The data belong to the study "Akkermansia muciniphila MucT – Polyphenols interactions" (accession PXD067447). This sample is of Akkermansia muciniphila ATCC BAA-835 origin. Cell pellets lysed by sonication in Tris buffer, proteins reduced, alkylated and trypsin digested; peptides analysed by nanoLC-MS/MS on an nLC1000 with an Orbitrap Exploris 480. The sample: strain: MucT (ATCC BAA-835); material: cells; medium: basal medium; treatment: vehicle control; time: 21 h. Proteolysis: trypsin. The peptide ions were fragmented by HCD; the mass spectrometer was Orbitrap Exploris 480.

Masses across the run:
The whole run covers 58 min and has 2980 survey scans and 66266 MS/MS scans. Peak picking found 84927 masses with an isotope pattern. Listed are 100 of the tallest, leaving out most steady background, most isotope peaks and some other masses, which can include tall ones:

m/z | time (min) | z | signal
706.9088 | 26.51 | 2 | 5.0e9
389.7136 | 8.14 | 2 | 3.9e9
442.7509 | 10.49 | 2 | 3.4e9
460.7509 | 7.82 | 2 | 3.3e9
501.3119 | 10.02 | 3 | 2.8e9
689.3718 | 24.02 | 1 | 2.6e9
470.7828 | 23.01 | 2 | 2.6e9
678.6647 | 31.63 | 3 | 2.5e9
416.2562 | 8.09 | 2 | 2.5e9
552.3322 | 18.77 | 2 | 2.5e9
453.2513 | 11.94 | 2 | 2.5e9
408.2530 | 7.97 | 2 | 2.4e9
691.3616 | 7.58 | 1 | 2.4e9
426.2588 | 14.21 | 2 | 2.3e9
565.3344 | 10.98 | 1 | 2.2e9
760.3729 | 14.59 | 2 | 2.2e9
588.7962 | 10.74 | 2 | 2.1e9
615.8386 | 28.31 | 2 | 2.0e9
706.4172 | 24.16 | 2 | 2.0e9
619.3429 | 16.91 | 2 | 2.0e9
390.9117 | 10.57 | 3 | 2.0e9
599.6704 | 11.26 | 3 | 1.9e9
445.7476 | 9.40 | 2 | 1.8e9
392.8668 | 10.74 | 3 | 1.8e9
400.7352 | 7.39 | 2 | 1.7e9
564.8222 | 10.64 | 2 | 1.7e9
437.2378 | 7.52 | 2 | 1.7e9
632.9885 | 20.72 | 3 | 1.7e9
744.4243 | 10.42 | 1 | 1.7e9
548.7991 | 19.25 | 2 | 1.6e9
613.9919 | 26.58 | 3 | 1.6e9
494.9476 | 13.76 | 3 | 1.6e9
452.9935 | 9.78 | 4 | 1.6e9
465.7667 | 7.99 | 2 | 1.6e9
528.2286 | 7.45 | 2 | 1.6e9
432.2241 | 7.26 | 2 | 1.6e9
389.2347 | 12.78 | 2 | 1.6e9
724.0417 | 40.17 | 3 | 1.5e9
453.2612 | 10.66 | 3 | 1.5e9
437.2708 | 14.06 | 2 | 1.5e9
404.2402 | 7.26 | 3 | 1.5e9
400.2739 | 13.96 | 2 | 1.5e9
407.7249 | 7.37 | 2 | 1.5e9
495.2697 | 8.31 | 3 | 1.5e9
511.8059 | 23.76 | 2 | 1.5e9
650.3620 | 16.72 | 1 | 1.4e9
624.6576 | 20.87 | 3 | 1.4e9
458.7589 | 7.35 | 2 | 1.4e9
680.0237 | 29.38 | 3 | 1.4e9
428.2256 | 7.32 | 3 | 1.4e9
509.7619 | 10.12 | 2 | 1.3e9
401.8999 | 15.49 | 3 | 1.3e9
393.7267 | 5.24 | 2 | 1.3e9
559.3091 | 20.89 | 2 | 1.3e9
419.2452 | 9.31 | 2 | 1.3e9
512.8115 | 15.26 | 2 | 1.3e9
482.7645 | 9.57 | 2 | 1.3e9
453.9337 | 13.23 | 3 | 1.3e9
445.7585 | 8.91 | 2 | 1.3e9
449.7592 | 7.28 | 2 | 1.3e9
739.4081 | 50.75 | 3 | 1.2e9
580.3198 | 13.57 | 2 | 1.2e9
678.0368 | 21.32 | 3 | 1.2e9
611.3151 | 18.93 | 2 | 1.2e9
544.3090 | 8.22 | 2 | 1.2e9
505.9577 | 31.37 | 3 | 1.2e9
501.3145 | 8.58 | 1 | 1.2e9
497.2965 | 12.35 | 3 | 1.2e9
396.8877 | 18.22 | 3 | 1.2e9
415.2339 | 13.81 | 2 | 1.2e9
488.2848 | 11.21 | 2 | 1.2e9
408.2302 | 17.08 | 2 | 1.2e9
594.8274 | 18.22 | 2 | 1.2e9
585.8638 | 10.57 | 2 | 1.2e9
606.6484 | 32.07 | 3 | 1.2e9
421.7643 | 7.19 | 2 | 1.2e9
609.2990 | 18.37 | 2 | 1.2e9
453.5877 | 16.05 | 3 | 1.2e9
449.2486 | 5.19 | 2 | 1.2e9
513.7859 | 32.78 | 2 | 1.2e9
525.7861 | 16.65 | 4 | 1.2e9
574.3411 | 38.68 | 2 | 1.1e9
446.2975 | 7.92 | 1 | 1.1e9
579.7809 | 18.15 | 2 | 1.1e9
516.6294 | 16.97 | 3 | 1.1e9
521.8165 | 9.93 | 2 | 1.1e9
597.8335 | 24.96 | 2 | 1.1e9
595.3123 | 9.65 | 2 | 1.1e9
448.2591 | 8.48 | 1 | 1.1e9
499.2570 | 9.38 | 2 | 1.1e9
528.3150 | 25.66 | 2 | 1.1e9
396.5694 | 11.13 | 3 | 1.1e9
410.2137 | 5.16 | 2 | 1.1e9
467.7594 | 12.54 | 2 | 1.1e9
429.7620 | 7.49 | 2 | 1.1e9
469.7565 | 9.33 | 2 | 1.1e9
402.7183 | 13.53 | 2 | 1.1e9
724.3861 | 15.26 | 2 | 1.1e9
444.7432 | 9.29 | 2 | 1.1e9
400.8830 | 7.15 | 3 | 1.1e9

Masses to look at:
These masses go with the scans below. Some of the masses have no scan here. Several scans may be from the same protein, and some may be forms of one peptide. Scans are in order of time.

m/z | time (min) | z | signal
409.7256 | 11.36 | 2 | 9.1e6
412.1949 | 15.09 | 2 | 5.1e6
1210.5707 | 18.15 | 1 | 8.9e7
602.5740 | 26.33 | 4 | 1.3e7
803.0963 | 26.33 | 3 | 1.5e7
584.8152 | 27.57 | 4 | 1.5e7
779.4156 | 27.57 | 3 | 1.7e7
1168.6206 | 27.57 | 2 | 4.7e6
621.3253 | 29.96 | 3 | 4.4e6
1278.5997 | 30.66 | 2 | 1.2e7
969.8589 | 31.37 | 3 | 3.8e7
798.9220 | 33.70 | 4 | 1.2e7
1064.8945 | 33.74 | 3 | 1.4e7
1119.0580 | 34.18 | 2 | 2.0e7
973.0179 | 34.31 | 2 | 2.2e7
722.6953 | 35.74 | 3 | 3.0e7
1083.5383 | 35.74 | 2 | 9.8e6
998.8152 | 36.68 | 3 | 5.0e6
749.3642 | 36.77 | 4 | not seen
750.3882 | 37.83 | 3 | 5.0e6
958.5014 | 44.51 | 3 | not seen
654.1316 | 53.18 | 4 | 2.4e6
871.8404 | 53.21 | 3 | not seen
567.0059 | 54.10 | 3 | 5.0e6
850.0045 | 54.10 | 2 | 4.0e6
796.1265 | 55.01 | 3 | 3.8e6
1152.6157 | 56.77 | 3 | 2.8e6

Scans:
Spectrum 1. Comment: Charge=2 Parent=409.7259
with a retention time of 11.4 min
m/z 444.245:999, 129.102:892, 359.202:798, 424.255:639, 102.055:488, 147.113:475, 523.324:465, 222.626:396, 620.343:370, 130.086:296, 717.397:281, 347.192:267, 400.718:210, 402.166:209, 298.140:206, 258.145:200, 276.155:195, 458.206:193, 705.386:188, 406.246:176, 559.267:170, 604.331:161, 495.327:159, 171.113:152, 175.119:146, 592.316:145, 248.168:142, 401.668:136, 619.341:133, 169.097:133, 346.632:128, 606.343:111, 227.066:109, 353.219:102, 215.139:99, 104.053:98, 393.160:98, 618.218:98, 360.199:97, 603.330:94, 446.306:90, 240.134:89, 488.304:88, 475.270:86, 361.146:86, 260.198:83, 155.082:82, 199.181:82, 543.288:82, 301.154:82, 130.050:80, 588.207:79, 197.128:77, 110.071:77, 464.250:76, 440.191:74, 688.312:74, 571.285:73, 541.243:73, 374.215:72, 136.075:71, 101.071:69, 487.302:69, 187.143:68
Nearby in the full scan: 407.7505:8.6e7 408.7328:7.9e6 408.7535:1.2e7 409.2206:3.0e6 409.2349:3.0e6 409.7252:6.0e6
Peptide call: TPC(+71.04)SVIK (prob. 75%); anything else (prob. 25%)
Ions assigned: [(147.113, "y_1"), (260.198, "y_2"), (620.343, "y_5"), (717.397, "y_6"), (359.202, "y_6²⁺"), (129.102, "y_1-H2O"), (130.086, "y_1-NH3"), (215.139, "y_4-NH3²⁺"), (541.243, "b_5-H2O"), (171.113, "a_2"), (400.718, "precursor-H2O²⁺"), (458.206, "int. PC(+71.04)SV")]

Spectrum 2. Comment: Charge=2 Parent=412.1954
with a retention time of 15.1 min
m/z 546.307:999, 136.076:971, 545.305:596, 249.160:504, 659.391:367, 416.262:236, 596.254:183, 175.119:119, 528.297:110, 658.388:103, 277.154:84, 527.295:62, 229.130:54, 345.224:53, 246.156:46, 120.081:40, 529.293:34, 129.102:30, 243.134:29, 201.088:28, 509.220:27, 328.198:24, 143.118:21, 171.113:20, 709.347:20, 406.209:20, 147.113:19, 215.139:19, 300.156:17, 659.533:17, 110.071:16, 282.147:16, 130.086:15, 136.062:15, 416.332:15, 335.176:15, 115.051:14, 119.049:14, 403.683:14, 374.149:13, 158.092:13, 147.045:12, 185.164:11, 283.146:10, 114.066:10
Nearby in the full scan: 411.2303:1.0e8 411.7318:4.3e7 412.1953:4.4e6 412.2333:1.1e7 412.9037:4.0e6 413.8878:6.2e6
Peptide call: GGLSCAGMK (prob. 90%)
Ions assigned: [(147.113, "y_1"), (335.176, "y_3"), (406.209, "y_4"), (509.220, "y_5"), (596.254, "y_6"), (709.347, "y_7"), (115.051, "b_2"), (129.102, "y_1-H2O"), (130.086, "y_1-NH3"), (403.683, "precursor-NH3²⁺")]
Probable co-eluting peptide: YLEAVAR/2 at m/z 411.23, with y_1 175.119, y_2 246.156, b_2 277.154, y_3 345.224, y_4 416.262, y_5 545.305, y_6 658.388

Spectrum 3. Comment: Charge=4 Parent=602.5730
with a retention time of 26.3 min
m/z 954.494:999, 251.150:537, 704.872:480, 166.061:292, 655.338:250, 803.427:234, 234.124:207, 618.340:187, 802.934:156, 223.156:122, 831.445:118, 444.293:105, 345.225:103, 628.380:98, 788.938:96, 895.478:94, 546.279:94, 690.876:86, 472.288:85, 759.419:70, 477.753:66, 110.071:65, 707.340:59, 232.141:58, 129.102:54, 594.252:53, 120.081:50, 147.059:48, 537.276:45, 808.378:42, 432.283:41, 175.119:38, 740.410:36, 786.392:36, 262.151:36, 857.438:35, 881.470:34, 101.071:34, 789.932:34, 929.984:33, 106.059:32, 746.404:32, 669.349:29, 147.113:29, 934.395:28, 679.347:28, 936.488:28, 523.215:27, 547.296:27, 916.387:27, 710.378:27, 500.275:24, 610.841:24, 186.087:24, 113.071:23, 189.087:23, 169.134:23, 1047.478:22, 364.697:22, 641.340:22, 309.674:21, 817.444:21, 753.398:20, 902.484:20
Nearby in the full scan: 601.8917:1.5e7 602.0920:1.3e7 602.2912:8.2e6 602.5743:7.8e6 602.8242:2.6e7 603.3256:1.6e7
Peptide call: GMPVRDTGRPIEVPVGQC(+71.04)VLGR (prob. 90%)
Ions assigned: [(175.119, "y_1"), (232.141, "y_2"), (345.225, "y_3"), (444.293, "y_4"), (618.340, "y_5"), (309.674, "y_5²⁺"), (746.404, "y_6"), (803.427, "y_7"), (902.484, "y_8"), (500.275, "y_9²⁺"), (740.410, "y_20³⁺"), (655.338, "b_12²⁺"), (704.872, "b_13²⁺"), (753.398, "b_14²⁺"), (802.934, "b_15²⁺"), (831.445, "b_16²⁺"), (895.478, "b_17²⁺"), (786.392, "y_7-NH3"), (788.938, "y_14-NH3²⁺"), (817.444, "y_15-NH3²⁺"), (101.071, "Q immonium")]

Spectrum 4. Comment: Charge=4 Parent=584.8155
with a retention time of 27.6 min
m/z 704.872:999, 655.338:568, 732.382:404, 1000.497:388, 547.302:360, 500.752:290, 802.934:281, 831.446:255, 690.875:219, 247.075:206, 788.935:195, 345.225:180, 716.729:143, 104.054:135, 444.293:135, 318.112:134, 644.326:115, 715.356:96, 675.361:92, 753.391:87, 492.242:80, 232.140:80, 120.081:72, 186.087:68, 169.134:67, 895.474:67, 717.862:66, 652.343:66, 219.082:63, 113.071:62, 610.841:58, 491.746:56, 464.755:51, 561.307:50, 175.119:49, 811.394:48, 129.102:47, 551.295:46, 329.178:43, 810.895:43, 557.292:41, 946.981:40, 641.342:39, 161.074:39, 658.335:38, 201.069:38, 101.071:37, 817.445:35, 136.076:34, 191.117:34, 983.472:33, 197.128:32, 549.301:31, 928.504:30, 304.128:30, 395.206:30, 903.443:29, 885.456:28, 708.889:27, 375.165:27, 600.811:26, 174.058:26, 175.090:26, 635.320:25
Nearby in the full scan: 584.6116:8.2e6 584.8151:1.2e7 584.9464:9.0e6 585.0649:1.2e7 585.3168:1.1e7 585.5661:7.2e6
Relative to scan 3, the neutral mass is about 71.03 Da lighter. Shared peaks include scan 3's b_12²⁺, b_13²⁺, b_15²⁺, b_17²⁺, y_1, y_2, y_3 and y_4. Shifted by that mass, divided by the ion's charge: scan 3's y_5 to 547.302, y_6 to 675.361, y_7 to 732.382, y_8 to 831.446, y_9²⁺ to 464.755.
Peptide call: GMPVRDTGRPIEVPVGQCVLGR (prob. 99%)
Ions assigned: [(175.119, "y_1"), (232.140, "y_2"), (345.225, "y_3"), (444.293, "y_4"), (547.302, "y_5"), (675.361, "y_6"), (732.382, "y_7"), (831.446, "y_8"), (928.504, "y_9"), (464.755, "y_9²⁺"), (716.729, "y_20³⁺"), (655.338, "b_12²⁺"), (704.872, "b_13²⁺"), (802.934, "b_15²⁺"), (895.474, "b_17²⁺"), (946.981, "b_18²⁺"), (658.335, "y_6-NH3"), (715.356, "y_7-NH3"), (161.074, "a_2"), (169.134, "int. PV-CO"), (186.087, "int. GQ"), (197.128, "int. PV"), (101.071, "Q immonium"), (104.054, "M immonium")]

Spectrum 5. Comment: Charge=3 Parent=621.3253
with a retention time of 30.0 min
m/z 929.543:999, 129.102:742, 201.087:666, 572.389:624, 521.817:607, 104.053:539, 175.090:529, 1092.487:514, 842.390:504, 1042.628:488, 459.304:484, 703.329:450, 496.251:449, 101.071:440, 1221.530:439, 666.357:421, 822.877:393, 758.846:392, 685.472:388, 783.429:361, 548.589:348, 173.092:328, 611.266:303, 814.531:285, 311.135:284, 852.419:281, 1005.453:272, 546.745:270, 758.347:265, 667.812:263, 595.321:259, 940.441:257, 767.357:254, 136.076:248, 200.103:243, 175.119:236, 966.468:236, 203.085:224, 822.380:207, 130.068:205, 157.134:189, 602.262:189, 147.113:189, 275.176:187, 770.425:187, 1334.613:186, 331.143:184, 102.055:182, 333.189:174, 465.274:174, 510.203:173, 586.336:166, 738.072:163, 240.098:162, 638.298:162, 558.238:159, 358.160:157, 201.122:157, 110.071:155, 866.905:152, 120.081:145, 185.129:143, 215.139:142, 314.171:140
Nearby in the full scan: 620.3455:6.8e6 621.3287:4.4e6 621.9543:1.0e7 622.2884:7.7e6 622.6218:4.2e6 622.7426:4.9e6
Peptide call: GVGRWLNINGEAVYGTR (prob. 99%)
Ions assigned: [(175.119, "y_1"), (333.189, "y_3"), (496.251, "y_4"), (595.321, "y_5"), (666.357, "y_6"), (852.419, "y_8"), (966.468, "y_9"), (783.429, "b_7"), (129.102, "a_2"), (102.055, "E immonium"), (136.076, "Y immonium")]
Probable co-eluting peptide: MAQQALESYGFKMCEK/3 at m/z 621.95, with y_1 147.113, b_2 203.085, b_3 331.143, y_4 510.203, y_5 638.298, y_7 842.390, y_8 1005.453, y_9 1092.487, y_10 1221.530, y_11 1334.613

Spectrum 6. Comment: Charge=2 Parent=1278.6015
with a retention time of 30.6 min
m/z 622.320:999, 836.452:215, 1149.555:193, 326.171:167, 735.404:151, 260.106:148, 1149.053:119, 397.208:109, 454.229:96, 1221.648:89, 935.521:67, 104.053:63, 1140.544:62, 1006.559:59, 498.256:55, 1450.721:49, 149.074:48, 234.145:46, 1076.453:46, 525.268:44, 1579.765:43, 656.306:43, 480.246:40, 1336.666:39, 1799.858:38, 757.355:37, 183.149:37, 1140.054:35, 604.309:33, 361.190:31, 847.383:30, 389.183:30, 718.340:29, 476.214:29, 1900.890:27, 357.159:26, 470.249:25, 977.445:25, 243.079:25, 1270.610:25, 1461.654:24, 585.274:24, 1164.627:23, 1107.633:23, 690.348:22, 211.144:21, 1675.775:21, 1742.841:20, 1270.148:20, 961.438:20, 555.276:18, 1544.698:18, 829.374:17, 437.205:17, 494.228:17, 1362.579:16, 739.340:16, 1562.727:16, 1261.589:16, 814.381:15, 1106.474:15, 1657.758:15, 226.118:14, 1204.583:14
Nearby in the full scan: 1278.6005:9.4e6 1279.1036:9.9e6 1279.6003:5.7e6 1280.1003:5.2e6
Peptide call: MQPLDATGYENDGGTAVTLPAGYSK (prob. 99%)
Ions assigned: [(234.145, "y_2"), (397.208, "y_3"), (454.229, "y_4"), (525.268, "y_5"), (622.320, "y_6"), (735.404, "y_7"), (836.452, "y_8"), (935.521, "y_9"), (1006.559, "y_10"), (1164.627, "y_12"), (1221.648, "y_13"), (1336.666, "y_14"), (1450.721, "y_15"), (1579.765, "y_16"), (1742.841, "y_17"), (1799.858, "y_18"), (1900.890, "y_19"), (1149.053, "y_23²⁺"), (260.106, "b_2"), (357.159, "b_3"), (470.249, "b_4"), (585.274, "b_5"), (656.306, "b_6"), (757.355, "b_7"), (814.381, "b_8"), (977.445, "b_9"), (1106.474, "b_10"), (437.205, "y_4-NH3"), (604.309, "y_6-H2O"), (1562.727, "y_16-NH3"), (1140.054, "y_23-H2O²⁺"), (1140.544, "y_23-NH3²⁺"), (243.079, "b_2-NH3"), (739.340, "b_7-H2O"), (183.149, "int. PL-CO"), (211.144, "int. PL"), (226.118, "int. QP"), (326.171, "int. PLD"), (389.183, "int. PAGY"), (476.214, "int. PAGYS"), (498.256, "int. PLDAT"), (555.276, "int. PLDATG"), (104.053, "M immonium"), (1149.555, "y_23²⁺+i")]

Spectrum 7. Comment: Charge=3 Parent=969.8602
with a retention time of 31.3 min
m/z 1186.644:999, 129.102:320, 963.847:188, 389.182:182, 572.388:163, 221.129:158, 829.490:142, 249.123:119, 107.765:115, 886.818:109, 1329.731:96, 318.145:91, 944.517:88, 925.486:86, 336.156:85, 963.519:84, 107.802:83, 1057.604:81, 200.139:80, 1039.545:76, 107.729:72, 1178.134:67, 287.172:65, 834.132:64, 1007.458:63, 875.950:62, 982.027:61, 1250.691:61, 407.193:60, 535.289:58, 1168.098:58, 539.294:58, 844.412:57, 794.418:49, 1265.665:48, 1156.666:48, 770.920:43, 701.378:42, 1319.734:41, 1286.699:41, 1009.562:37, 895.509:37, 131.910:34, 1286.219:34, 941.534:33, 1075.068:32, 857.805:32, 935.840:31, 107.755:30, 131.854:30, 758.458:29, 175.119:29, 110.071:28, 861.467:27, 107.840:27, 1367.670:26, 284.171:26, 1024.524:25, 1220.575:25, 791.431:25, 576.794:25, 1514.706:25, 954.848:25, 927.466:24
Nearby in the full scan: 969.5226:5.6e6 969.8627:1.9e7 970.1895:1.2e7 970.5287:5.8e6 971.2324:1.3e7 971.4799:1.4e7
Peptide call: no peptide assigned
Part of the spectrum fits: TFSAKPQEVERKWYVIDAADKVLGR/3 at m/z 969.53, with y_1 175.119, b_2 249.123, b_3 336.156, b_4 407.193, b_5 535.289, y_5 572.388, y_8 829.490, y_9 944.517, y_10 1057.604, y_11 1156.666, y_12 1319.734

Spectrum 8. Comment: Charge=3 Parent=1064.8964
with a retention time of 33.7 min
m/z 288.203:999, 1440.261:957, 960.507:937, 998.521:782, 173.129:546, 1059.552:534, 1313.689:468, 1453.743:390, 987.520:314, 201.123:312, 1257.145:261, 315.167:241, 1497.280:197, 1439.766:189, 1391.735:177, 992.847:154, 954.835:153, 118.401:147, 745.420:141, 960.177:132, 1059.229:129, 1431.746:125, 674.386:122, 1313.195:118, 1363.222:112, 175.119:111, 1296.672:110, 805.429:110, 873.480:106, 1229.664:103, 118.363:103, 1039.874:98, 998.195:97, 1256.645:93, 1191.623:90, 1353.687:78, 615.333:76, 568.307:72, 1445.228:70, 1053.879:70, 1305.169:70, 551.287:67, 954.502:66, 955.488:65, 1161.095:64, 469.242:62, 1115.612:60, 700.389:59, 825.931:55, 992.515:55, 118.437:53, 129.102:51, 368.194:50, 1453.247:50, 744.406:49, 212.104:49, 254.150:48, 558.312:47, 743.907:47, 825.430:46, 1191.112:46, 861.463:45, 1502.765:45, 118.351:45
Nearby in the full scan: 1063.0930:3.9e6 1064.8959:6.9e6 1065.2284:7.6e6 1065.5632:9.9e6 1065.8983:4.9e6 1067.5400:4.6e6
Peptide call: SINPGVIMNNRLYAYSGLNKNQAGTLDLR (prob. 99%)
Ions assigned: [(175.119, "y_1"), (288.203, "y_2"), (674.386, "y_6"), (745.420, "y_7"), (873.480, "y_8"), (987.520, "y_9"), (1115.612, "y_10"), (558.312, "y_10²⁺"), (1229.664, "y_11"), (615.333, "y_11²⁺"), (700.389, "y_13²⁺"), (743.907, "y_14²⁺"), (825.430, "y_15²⁺"), (1191.112, "y_21²⁺"), (1256.645, "y_22²⁺"), (1313.195, "y_23²⁺"), (1439.766, "y_26²⁺"), (960.177, "y_26³⁺"), (201.123, "b_2"), (315.167, "b_3"), (469.242, "b_5"), (568.307, "b_6"), (1453.247, "b_27²⁺"), (551.287, "b_6-NH3"), (173.129, "a_2"), (1059.229, "precursor-NH3³⁺"), (254.150, "int. PGV"), (368.194, "int. NPGV"), (744.406, "y_14²⁺+i"), (825.931, "y_15²⁺+i"), (1191.623, "y_21²⁺+i"), (1257.145, "y_22²⁺+i")]

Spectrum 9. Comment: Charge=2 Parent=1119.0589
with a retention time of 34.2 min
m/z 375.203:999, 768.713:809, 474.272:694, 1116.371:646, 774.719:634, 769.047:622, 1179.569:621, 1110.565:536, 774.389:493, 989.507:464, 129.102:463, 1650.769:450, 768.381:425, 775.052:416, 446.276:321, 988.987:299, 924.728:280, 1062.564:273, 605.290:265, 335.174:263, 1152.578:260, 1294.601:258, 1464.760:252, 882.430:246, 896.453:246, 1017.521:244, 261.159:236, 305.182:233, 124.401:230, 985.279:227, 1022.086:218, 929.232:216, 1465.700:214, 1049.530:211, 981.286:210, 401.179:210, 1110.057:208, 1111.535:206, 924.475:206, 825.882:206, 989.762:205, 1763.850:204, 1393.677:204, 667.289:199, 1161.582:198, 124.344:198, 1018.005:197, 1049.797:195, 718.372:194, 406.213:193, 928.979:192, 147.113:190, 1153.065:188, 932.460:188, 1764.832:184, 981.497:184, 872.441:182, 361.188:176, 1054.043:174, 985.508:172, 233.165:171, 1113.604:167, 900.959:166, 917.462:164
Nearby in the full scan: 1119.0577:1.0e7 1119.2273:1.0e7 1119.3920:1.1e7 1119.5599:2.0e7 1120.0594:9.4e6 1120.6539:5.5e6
Compared with scan 2, the neutral mass is about 1413.73 Da heavier. Shared peaks include scan 2's y_1, y_3 and y_4.
Peptide call: IFNVLGEAVDERGGLSC(+71.04)AGMK (prob. 70%); anything else (prob. 30%)
Ions assigned: [(147.113, "y_1"), (335.174, "y_3"), (406.213, "y_4"), (667.289, "y_6"), (1179.569, "y_11"), (1294.601, "y_12"), (1393.677, "y_13"), (1650.769, "y_16"), (825.882, "y_16²⁺"), (1763.850, "y_17"), (882.430, "y_17²⁺"), (988.987, "y_19²⁺"), (261.159, "b_2"), (375.203, "b_3"), (474.272, "b_4"), (129.102, "y_1-H2O"), (233.165, "a_2"), (446.276, "a_4"), (1110.057, "precursor-H2O²⁺"), (1110.565, "precursor-NH3²⁺"), (361.188, "int. FNV"), (401.179, "int. DER")]

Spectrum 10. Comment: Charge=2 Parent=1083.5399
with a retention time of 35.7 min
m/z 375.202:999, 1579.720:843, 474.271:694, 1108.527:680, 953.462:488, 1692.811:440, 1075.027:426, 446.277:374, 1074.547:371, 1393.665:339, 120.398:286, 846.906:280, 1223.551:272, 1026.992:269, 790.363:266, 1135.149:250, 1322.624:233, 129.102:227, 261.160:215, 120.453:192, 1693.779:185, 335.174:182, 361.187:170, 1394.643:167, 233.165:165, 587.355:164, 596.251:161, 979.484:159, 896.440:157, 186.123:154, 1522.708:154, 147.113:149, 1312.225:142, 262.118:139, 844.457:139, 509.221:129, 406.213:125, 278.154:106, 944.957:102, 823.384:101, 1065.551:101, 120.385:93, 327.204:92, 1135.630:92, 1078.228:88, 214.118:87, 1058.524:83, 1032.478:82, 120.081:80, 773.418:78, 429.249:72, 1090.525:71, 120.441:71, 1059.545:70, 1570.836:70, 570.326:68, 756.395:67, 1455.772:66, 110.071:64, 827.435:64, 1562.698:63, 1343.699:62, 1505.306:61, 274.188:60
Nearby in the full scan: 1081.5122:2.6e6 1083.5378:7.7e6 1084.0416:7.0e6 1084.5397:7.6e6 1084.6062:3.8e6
Compared with scan 2, the neutral mass is about 1342.69 Da heavier. The peaks in common include that scan's y_1, y_3, y_4, y_5 and y_6.
Peptide call: IFNVLGEAVDERGGLSCAGMK (prob. 99%)
Ions assigned: [(147.113, "y_1"), (278.154, "y_2"), (335.174, "y_3"), (406.213, "y_4"), (509.221, "y_5"), (596.251, "y_6"), (823.384, "y_9"), (979.484, "y_10"), (1108.527, "y_11"), (1223.551, "y_12"), (1322.624, "y_13"), (1393.665, "y_14"), (1522.708, "y_15"), (1579.720, "y_16"), (790.363, "y_16²⁺"), (1692.811, "y_17"), (846.906, "y_17²⁺"), (896.440, "y_18²⁺"), (953.462, "y_19²⁺"), (1026.992, "y_20²⁺"), (261.160, "b_2"), (375.202, "b_3"), (474.271, "b_4"), (587.355, "b_5"), (773.418, "b_7"), (844.457, "b_8"), (1343.699, "b_12"), (1570.836, "b_15"), (944.957, "b_19²⁺"), (129.102, "y_1-H2O"), (1090.525, "y_11-H2O"), (1562.698, "y_16-NH3"), (570.326, "b_5-NH3"), (756.395, "b_7-NH3"), (827.435, "b_8-NH3"), (233.165, "a_2"), (446.277, "a_4"), (1075.027, "precursor-NH3²⁺"), (186.123, "int. NV-CO"), (214.118, "int. NV"), (262.118, "int. FN"), (327.204, "int. NVL"), (361.187, "int. FNV"), (120.081, "F immonium")]

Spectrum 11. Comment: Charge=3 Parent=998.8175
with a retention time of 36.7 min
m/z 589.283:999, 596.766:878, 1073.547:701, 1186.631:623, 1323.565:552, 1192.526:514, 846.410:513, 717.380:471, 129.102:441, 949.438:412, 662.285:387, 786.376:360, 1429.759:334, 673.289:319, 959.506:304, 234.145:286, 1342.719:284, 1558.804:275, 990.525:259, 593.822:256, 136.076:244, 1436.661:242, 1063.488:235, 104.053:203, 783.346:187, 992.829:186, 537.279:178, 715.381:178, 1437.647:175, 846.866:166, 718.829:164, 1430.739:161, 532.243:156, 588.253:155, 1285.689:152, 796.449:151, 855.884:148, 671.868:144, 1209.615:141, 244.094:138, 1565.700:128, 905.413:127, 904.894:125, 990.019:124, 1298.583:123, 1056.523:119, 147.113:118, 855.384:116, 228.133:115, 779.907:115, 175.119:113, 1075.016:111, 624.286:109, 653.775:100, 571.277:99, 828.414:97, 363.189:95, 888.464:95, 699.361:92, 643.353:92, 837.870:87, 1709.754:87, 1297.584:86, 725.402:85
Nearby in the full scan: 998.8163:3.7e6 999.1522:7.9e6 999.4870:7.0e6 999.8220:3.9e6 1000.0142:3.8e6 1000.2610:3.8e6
Peptide call: TREGNDLYNEMIESGVINLEKPEESK (prob. 99%)
Ions assigned: [(147.113, "y_1"), (234.145, "y_2"), (363.189, "y_3"), (589.283, "y_5"), (717.380, "y_6"), (846.410, "y_7"), (959.506, "y_8"), (1073.547, "y_9"), (537.279, "y_9²⁺"), (1186.631, "y_10"), (593.822, "y_10²⁺"), (1285.689, "y_11"), (643.353, "y_11²⁺"), (1342.719, "y_12"), (671.868, "y_12²⁺"), (1429.759, "y_13"), (715.381, "y_13²⁺"), (1558.804, "y_14"), (779.907, "y_14²⁺"), (673.289, "b_6"), (786.376, "b_7"), (949.438, "b_8"), (1063.488, "b_9"), (532.243, "b_9²⁺"), (1192.526, "b_10"), (596.766, "b_10²⁺"), (1323.565, "b_11"), (662.285, "b_11²⁺"), (1436.661, "b_12"), (718.829, "b_12²⁺"), (1565.700, "b_13"), (783.346, "b_13²⁺"), (1709.754, "b_15"), (855.384, "b_15²⁺"), (1075.016, "b_19²⁺"), (129.102, "y_1-H2O"), (571.277, "y_5-H2O"), (699.361, "y_6-H2O"), (828.414, "y_7-H2O"), (1056.523, "y_9-NH3"), (588.253, "b_10-NH3²⁺"), (653.775, "b_11-NH3²⁺"), (846.866, "b_15-NH3²⁺"), (992.829, "precursor-H2O³⁺"), (228.133, "int. IN"), (244.094, "int. NE"), (104.053, "M immonium"), (136.076, "Y immonium"), (855.884, "b_15²⁺+i")]

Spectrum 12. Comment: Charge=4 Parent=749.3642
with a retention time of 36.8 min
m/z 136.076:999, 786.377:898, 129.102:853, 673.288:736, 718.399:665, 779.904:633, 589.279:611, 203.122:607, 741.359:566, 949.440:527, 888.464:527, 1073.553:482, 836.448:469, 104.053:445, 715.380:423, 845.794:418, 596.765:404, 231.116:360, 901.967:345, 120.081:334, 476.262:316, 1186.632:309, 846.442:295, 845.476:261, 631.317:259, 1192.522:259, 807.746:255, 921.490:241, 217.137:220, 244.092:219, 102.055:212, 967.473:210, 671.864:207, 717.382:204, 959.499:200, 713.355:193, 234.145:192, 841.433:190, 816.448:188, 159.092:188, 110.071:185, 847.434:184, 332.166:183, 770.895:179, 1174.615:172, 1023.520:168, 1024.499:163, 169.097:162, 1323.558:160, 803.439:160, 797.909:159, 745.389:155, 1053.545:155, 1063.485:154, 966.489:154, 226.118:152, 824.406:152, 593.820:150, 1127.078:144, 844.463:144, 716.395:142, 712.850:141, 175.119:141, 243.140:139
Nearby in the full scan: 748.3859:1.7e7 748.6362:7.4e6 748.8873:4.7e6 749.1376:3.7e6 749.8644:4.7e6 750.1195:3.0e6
The same neutral mass as scan 11, in a different charge state and at about the same time. The peaks in common include that scan's y_6, y_8, y_9, y_10, y_10²⁺, y_12²⁺, y_13²⁺ and y_14²⁺.
Peptide call: TREGNDLYNEMIESGVINLEKPEESK (prob. 99%)
Ions assigned: [(234.145, "y_2"), (589.279, "y_5"), (717.382, "y_6"), (959.499, "y_8"), (1073.553, "y_9"), (1186.632, "y_10"), (593.820, "y_10²⁺"), (671.864, "y_12²⁺"), (715.380, "y_13²⁺"), (779.904, "y_14²⁺"), (836.448, "y_15²⁺"), (901.967, "y_16²⁺"), (966.489, "y_17²⁺"), (1023.520, "y_18²⁺"), (673.288, "b_6"), (786.377, "b_7"), (949.440, "b_8"), (1063.485, "b_9"), (1192.522, "b_10"), (596.765, "b_10²⁺"), (1323.558, "b_11"), (129.102, "y_1-H2O"), (770.895, "y_14-H2O²⁺"), (244.092, "int. NE"), (102.055, "E immonium"), (104.053, "M immonium"), (136.076, "Y immonium")]

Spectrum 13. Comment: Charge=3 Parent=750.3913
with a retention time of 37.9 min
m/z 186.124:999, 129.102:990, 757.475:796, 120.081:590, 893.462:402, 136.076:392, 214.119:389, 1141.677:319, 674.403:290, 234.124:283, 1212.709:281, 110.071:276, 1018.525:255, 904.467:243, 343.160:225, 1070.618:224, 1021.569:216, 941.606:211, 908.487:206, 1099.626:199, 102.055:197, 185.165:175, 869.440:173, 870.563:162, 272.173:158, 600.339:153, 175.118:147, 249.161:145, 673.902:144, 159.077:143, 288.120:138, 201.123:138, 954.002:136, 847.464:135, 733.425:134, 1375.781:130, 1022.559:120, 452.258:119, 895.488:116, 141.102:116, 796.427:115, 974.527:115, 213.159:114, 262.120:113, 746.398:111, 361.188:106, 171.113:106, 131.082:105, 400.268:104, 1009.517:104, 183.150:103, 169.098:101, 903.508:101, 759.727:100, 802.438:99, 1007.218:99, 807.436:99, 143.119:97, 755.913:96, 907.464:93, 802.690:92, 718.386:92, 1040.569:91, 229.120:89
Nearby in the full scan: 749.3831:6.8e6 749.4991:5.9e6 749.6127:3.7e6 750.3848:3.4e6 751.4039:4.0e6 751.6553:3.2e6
Peptide call: NVEVDTDTYAAEALPLFKPR (prob. 99%)
Ions assigned: [(175.118, "y_1"), (272.173, "y_2"), (400.268, "y_3"), (757.475, "y_6"), (870.563, "y_7"), (941.606, "y_8"), (1141.677, "y_10"), (1212.709, "y_11"), (1375.781, "y_12"), (796.427, "y_14²⁺"), (904.467, "y_16²⁺"), (954.002, "y_17²⁺"), (1018.525, "y_18²⁺"), (214.119, "b_2"), (343.160, "b_3"), (1009.517, "y_18-H2O²⁺"), (186.124, "a_2"), (201.123, "int. VE-CO"), (229.120, "int. VE"), (102.055, "E immonium"), (120.081, "F immonium"), (136.076, "Y immonium")]

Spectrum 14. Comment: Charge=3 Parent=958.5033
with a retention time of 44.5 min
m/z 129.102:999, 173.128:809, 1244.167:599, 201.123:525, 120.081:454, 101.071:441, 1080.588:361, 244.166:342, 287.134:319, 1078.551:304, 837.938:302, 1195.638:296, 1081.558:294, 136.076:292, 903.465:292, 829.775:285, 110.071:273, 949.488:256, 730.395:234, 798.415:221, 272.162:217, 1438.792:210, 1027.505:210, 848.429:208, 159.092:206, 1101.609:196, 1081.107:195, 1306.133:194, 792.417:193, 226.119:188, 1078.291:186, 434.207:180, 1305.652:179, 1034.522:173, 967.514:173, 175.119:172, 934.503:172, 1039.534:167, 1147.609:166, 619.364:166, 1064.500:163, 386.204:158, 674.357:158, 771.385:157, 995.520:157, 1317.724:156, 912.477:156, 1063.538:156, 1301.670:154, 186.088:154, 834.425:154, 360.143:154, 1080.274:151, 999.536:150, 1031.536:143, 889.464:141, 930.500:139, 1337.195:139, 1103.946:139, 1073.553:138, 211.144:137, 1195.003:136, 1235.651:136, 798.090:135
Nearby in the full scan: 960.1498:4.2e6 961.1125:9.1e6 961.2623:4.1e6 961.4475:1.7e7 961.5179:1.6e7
Peptide call: unidentified

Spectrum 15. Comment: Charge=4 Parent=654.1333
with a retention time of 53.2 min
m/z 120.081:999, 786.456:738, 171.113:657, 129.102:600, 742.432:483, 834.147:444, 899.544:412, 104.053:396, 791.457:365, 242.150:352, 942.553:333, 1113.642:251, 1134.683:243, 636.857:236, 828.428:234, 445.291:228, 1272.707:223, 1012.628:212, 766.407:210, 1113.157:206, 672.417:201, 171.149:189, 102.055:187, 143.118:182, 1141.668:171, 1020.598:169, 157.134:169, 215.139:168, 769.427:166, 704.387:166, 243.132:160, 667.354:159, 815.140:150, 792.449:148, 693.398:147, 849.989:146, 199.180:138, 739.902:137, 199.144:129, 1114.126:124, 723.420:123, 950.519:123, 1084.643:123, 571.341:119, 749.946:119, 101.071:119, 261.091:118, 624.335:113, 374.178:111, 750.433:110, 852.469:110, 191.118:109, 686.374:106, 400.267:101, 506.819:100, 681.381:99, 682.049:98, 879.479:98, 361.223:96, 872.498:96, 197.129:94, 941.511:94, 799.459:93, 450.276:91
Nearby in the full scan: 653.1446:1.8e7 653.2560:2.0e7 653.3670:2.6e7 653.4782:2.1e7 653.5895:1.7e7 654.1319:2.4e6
Peptide call: IGAFGGAGVGKTVLIMELINNIAKAR (prob. 90%)
Ions assigned: [(445.291, "y_4"), (672.417, "y_6"), (786.456, "y_7"), (899.544, "y_8"), (450.276, "y_8²⁺"), (1012.628, "y_9"), (506.819, "y_9²⁺"), (1141.668, "y_10"), (571.341, "y_10²⁺"), (1272.707, "y_11"), (636.857, "y_11²⁺"), (693.398, "y_12²⁺"), (749.946, "y_13²⁺"), (849.989, "y_15²⁺"), (942.553, "y_17²⁺"), (1020.598, "y_19²⁺"), (1084.643, "y_21²⁺"), (723.420, "y_21³⁺"), (1113.157, "y_22²⁺"), (742.432, "y_22³⁺"), (791.457, "y_23³⁺"), (815.140, "y_24³⁺"), (834.147, "y_25³⁺"), (171.113, "b_2"), (242.150, "b_3"), (769.427, "y_7-NH3"), (792.449, "b_17-H2O²⁺"), (143.118, "a_2"), (261.091, "int. ME"), (374.178, "int. IME"), (102.055, "E immonium"), (104.053, "M immonium"), (120.081, "F immonium")]

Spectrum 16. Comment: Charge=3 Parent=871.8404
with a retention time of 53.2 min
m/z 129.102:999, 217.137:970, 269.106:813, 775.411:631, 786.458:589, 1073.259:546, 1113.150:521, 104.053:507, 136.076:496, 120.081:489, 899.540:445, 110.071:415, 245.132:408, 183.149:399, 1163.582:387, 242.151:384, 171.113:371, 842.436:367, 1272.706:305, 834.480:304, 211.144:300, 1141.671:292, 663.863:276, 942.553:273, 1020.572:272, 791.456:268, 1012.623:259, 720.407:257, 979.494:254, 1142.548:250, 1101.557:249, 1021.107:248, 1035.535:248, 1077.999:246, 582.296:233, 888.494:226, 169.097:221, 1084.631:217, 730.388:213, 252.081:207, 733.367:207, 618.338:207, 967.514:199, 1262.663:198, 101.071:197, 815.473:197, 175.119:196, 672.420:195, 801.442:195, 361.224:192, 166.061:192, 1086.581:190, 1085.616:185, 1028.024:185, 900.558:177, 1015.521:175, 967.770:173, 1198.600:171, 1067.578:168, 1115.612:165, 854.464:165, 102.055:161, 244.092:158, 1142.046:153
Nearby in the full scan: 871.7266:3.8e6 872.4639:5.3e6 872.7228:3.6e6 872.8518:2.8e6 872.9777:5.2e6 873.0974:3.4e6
The same neutral mass as scan 15, in a different charge state and at about the same time. Shared peaks include that scan's y_8, y_9, y_10, y_11, y_17²⁺, y_21²⁺, y_22²⁺ and y_23³⁺.
Peptide call: IGAFGGAGVGKTVLIMELINNIAKAR (prob. 99%)
Ions assigned: [(175.119, "y_1"), (672.420, "y_6"), (786.458, "y_7"), (899.540, "y_8"), (1012.623, "y_9"), (1141.671, "y_10"), (1272.706, "y_11"), (942.553, "y_17²⁺"), (1084.631, "y_21²⁺"), (1113.150, "y_22²⁺"), (791.456, "y_23³⁺"), (171.113, "b_2"), (242.151, "b_3"), (730.388, "b_9"), (1115.612, "b_13"), (801.442, "b_17²⁺"), (102.055, "E immonium"), (104.053, "M immonium"), (120.081, "F immonium")]

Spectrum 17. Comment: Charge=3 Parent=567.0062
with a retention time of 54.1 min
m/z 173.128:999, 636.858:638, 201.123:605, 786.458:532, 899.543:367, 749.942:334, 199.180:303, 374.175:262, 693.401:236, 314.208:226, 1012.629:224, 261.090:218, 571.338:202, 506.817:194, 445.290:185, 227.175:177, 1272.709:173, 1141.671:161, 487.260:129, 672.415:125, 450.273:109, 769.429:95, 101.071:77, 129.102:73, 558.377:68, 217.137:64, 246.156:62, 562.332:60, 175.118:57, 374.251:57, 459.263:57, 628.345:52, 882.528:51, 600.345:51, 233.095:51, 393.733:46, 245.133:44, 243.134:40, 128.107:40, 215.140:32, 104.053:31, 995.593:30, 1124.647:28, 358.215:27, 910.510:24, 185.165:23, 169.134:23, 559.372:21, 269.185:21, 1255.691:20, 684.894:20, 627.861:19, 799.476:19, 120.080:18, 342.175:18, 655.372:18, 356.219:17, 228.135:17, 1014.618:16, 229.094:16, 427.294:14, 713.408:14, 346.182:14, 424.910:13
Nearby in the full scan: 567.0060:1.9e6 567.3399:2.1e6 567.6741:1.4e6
Relative to scan 16, this peptide measures about 914.50 Da lighter. The peaks in common include scan 16's y_1, y_6, y_7, y_8, y_9, y_10 and y_11.
Peptide call: TVLIMELINNIAKAR (prob. 99%)
Ions assigned: [(175.118, "y_1"), (246.156, "y_2"), (374.251, "y_3"), (445.290, "y_4"), (558.377, "y_5"), (672.415, "y_6"), (786.458, "y_7"), (393.733, "y_7²⁺"), (899.543, "y_8"), (450.273, "y_8²⁺"), (1012.629, "y_9"), (506.817, "y_9²⁺"), (1141.671, "y_10"), (571.338, "y_10²⁺"), (1272.709, "y_11"), (636.858, "y_11²⁺"), (693.401, "y_12²⁺"), (749.942, "y_13²⁺"), (799.476, "y_14²⁺"), (201.123, "b_2"), (314.208, "b_3"), (427.294, "b_4"), (769.429, "y_7-NH3"), (995.593, "y_9-NH3"), (1124.647, "y_10-NH3"), (562.332, "y_10-H2O²⁺"), (1255.691, "y_11-NH3"), (628.345, "y_11-NH3²⁺"), (684.894, "y_12-NH3²⁺"), (173.128, "a_2"), (199.180, "int. LI-CO"), (215.140, "int. EL-CO"), (217.137, "int. IM-CO"), (227.175, "int. LI"), (228.135, "int. IN"), (229.094, "int. NN"), (233.095, "int. ME-CO"), (243.134, "int. EL"), (245.133, "int. IM"), (261.090, "int. ME"), (342.175, "int. INN"), (356.219, "int. ELI"), (358.215, "int. LIM"), (374.175, "int. IME"), (487.260, "int. LIME"), (104.053, "M immonium")]

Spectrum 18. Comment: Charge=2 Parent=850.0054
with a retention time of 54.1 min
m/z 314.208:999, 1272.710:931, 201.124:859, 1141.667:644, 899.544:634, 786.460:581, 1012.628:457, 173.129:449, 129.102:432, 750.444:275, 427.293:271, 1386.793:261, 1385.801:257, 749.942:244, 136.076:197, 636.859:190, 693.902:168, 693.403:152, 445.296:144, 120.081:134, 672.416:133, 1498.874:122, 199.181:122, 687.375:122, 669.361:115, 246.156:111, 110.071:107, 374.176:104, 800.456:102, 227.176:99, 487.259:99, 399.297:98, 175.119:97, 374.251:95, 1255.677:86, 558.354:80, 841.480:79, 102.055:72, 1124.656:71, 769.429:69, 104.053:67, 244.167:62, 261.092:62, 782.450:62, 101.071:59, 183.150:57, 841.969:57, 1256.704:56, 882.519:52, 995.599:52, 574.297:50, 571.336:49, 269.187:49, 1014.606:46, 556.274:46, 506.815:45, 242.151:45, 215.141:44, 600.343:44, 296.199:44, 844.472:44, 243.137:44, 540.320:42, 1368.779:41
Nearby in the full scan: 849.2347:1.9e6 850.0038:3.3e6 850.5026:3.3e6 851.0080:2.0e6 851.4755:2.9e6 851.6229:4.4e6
Same neutral mass as scan 17, at another charge and at about the same time. Shared peaks include that scan's y_9, y_9²⁺, y_10, y_10²⁺, y_11, y_11²⁺, y_12²⁺ and y_13²⁺.
Peptide call: TVLIMELINNIAKAR (prob. 99%)
Ions assigned: [(175.119, "y_1"), (246.156, "y_2"), (374.251, "y_3"), (672.416, "y_6"), (786.460, "y_7"), (899.544, "y_8"), (1012.628, "y_9"), (506.815, "y_9²⁺"), (1141.667, "y_10"), (571.336, "y_10²⁺"), (1272.710, "y_11"), (636.859, "y_11²⁺"), (1385.801, "y_12"), (693.403, "y_12²⁺"), (1498.874, "y_13"), (749.942, "y_13²⁺"), (201.124, "b_2"), (314.208, "b_3"), (427.293, "b_4"), (687.375, "b_6"), (800.456, "b_7"), (769.429, "y_7-NH3"), (882.519, "y_8-NH3"), (995.599, "y_9-NH3"), (1124.656, "y_10-NH3"), (1255.677, "y_11-NH3"), (1368.779, "y_12-NH3"), (296.199, "b_3-H2O"), (540.320, "b_5-H2O"), (669.361, "b_6-H2O"), (782.450, "b_7-H2O"), (173.129, "a_2"), (399.297, "a_4"), (841.480, "precursor-NH3²⁺"), (199.181, "int. LI-CO"), (227.176, "int. LI"), (261.092, "int. ME"), (374.176, "int. IME"), (487.259, "int. LIME"), (102.055, "E immonium"), (104.053, "M immonium"), (693.902, "y_12²⁺+i"), (750.444, "y_13²⁺+i"), (1386.793, "y_12+i")]

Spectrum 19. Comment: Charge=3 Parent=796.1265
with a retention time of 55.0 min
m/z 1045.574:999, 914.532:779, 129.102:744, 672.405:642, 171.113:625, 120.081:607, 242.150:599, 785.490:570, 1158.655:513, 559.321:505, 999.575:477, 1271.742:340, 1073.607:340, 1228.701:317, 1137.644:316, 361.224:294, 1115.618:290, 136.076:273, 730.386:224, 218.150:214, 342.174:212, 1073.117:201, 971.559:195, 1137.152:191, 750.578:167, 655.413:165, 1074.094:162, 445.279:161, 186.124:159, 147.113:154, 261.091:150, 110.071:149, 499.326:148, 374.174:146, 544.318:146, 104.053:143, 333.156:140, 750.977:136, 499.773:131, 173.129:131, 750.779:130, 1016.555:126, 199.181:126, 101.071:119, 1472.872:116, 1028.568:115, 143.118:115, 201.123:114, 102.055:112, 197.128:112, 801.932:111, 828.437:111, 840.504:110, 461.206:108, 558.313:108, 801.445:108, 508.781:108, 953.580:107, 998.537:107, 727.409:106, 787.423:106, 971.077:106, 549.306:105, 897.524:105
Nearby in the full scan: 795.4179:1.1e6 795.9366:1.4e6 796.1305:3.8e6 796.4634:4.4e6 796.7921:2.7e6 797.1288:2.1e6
Against scan 16, the neutral mass is about 227.14 Da lighter. Shared peaks include scan 16's b_2, b_3, b_9, b_13 and b_17²⁺. Shifted by that mass: that scan's y_6 to 445.279 (y_4 here), y_7 to 559.321 (y_5 here), y_8 to 672.405 (y_6 here), y_9 to 785.490 (y_7 here), y_10 to 914.532 (y_8 here).
Peptide call: IGAFGGAGVGKTVLIMELINNIAK (prob. 99%)
Ions assigned: [(147.113, "y_1"), (218.150, "y_2"), (445.279, "y_4"), (559.321, "y_5"), (672.405, "y_6"), (785.490, "y_7"), (914.532, "y_8"), (1045.574, "y_9"), (1158.655, "y_10"), (1271.742, "y_11"), (971.077, "y_19²⁺"), (999.575, "y_20²⁺"), (1073.117, "y_21²⁺"), (1137.152, "y_23²⁺"), (171.113, "b_2"), (242.150, "b_3"), (730.386, "b_9"), (1016.555, "b_12"), (508.781, "b_12²⁺"), (1115.618, "b_13"), (558.313, "b_13²⁺"), (1228.701, "b_14"), (801.445, "b_17²⁺"), (971.559, "b_20²⁺"), (1028.568, "b_21²⁺"), (129.102, "y_1-H2O"), (201.123, "y_2-NH3"), (998.537, "b_12-H2O"), (499.773, "b_12-H2O²⁺"), (549.306, "b_13-H2O²⁺"), (143.118, "a_2"), (186.124, "int. GK"), (261.091, "int. ME"), (333.156, "int. GAFG"), (374.174, "int. IME"), (102.055, "E immonium"), (104.053, "M immonium"), (120.081, "F immonium"), (1137.644, "y_23²⁺+i")]

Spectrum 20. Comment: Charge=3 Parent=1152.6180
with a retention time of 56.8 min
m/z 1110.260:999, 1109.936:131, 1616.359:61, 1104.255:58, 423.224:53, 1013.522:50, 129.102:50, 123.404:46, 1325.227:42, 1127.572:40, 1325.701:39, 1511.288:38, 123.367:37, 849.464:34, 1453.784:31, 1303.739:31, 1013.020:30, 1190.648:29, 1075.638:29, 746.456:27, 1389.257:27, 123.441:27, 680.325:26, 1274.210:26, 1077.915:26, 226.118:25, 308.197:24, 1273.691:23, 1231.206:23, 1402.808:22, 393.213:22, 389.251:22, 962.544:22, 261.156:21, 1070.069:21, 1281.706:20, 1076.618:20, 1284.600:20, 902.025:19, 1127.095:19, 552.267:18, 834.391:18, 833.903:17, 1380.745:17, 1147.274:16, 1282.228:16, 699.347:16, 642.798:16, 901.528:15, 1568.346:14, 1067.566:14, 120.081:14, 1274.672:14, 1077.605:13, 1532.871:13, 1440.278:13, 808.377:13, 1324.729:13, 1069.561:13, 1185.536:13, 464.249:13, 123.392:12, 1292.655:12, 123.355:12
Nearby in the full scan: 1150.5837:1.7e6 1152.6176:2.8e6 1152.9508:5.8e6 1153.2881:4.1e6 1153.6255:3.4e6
Peptide call: GAPPLDEQSTSTEVLETGIKVIDLICPFLKGGK (prob. 90%)
Ions assigned: [(261.156, "y_3"), (389.251, "y_4"), (746.456, "y_7"), (849.464, "y_8"), (962.544, "y_9"), (1075.638, "y_10"), (1190.648, "y_11"), (1303.739, "y_12"), (1402.808, "y_13"), (901.528, "y_17²⁺"), (1324.729, "y_25²⁺"), (226.118, "b_3"), (680.325, "b_7"), (808.377, "b_8"), (129.102, "y_1-H2O"), (120.081, "F immonium"), (902.025, "y_17²⁺+i")]

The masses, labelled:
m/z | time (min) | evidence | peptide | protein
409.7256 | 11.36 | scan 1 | TPC(+71.04)SVIK (uncertain) | alpha-L-fucosidase (B2UL68), if the peptide is right
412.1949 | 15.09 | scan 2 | GGLSCAGMK | atpD
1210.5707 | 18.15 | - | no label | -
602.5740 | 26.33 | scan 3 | GMPVRDTGRPIEVPVGQC(+71.04)VLGR | atpD
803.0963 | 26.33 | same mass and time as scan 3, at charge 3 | GMPVRDTGRPIEVPVGQC(+71.04)VLGR | atpD
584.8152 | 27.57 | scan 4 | GMPVRDTGRPIEVPVGQCVLGR | atpD
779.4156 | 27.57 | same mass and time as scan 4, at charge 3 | GMPVRDTGRPIEVPVGQCVLGR | atpD
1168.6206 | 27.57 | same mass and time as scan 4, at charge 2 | GMPVRDTGRPIEVPVGQCVLGR | atpD
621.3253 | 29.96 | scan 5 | GVGRWLNINGEAVYGTR | alpha-L-fucosidase (B2UL68)
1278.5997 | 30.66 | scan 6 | MQPLDATGYENDGGTAVTLPAGYSK | alpha-L-fucosidase (B2UL68)
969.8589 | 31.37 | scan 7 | no label | -
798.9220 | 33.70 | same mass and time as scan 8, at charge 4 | SINPGVIMNNRLYAYSGLNKNQAGTLDLR | alpha-L-fucosidase (B2UL68)
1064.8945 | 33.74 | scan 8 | SINPGVIMNNRLYAYSGLNKNQAGTLDLR | alpha-L-fucosidase (B2UL68)
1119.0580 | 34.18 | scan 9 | IFNVLGEAVDERGGLSC(+71.04)AGMK (uncertain) | atpD, if the peptide is right
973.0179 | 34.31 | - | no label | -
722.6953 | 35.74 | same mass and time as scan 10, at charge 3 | IFNVLGEAVDERGGLSCAGMK | atpD
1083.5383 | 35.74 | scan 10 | IFNVLGEAVDERGGLSCAGMK | atpD
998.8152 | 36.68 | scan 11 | TREGNDLYNEMIESGVINLEKPEESK | atpD
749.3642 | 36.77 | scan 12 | TREGNDLYNEMIESGVINLEKPEESK | atpD
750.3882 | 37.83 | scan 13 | NVEVDTDTYAAEALPLFKPR | alpha-L-fucosidase (B2UL68)
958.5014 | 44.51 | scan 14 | no label | -
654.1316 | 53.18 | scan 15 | IGAFGGAGVGKTVLIMELINNIAKAR | atpD
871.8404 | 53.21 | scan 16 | IGAFGGAGVGKTVLIMELINNIAKAR | atpD
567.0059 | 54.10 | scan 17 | TVLIMELINNIAKAR | atpD
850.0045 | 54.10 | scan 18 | TVLIMELINNIAKAR | atpD
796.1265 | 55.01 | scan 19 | IGAFGGAGVGKTVLIMELINNIAK | atpD
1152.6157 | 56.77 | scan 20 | GAPPLDEQSTSTEVLETGIKVIDLICPFLKGGK | atpD

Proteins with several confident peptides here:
- Scans 2, 3, 4, 10, 11, 12, 15, 16, 17, 18, 19 and 20: 8 peptides of ATP synthase subunit beta (atpD, B2UNX4). These scans cover residues 73-115, 120-178 and 191-216 of its 473 residues. Scan 9 may belong here too.
- Scans 5, 6, 8 and 13: 4 peptides of alpha-L-fucosidase (Amuc_0010, B2UL68). These scans cover residues 128-147, 302-330, 412-428 and 478-502 of its 538 residues. Scan 1 may belong here too.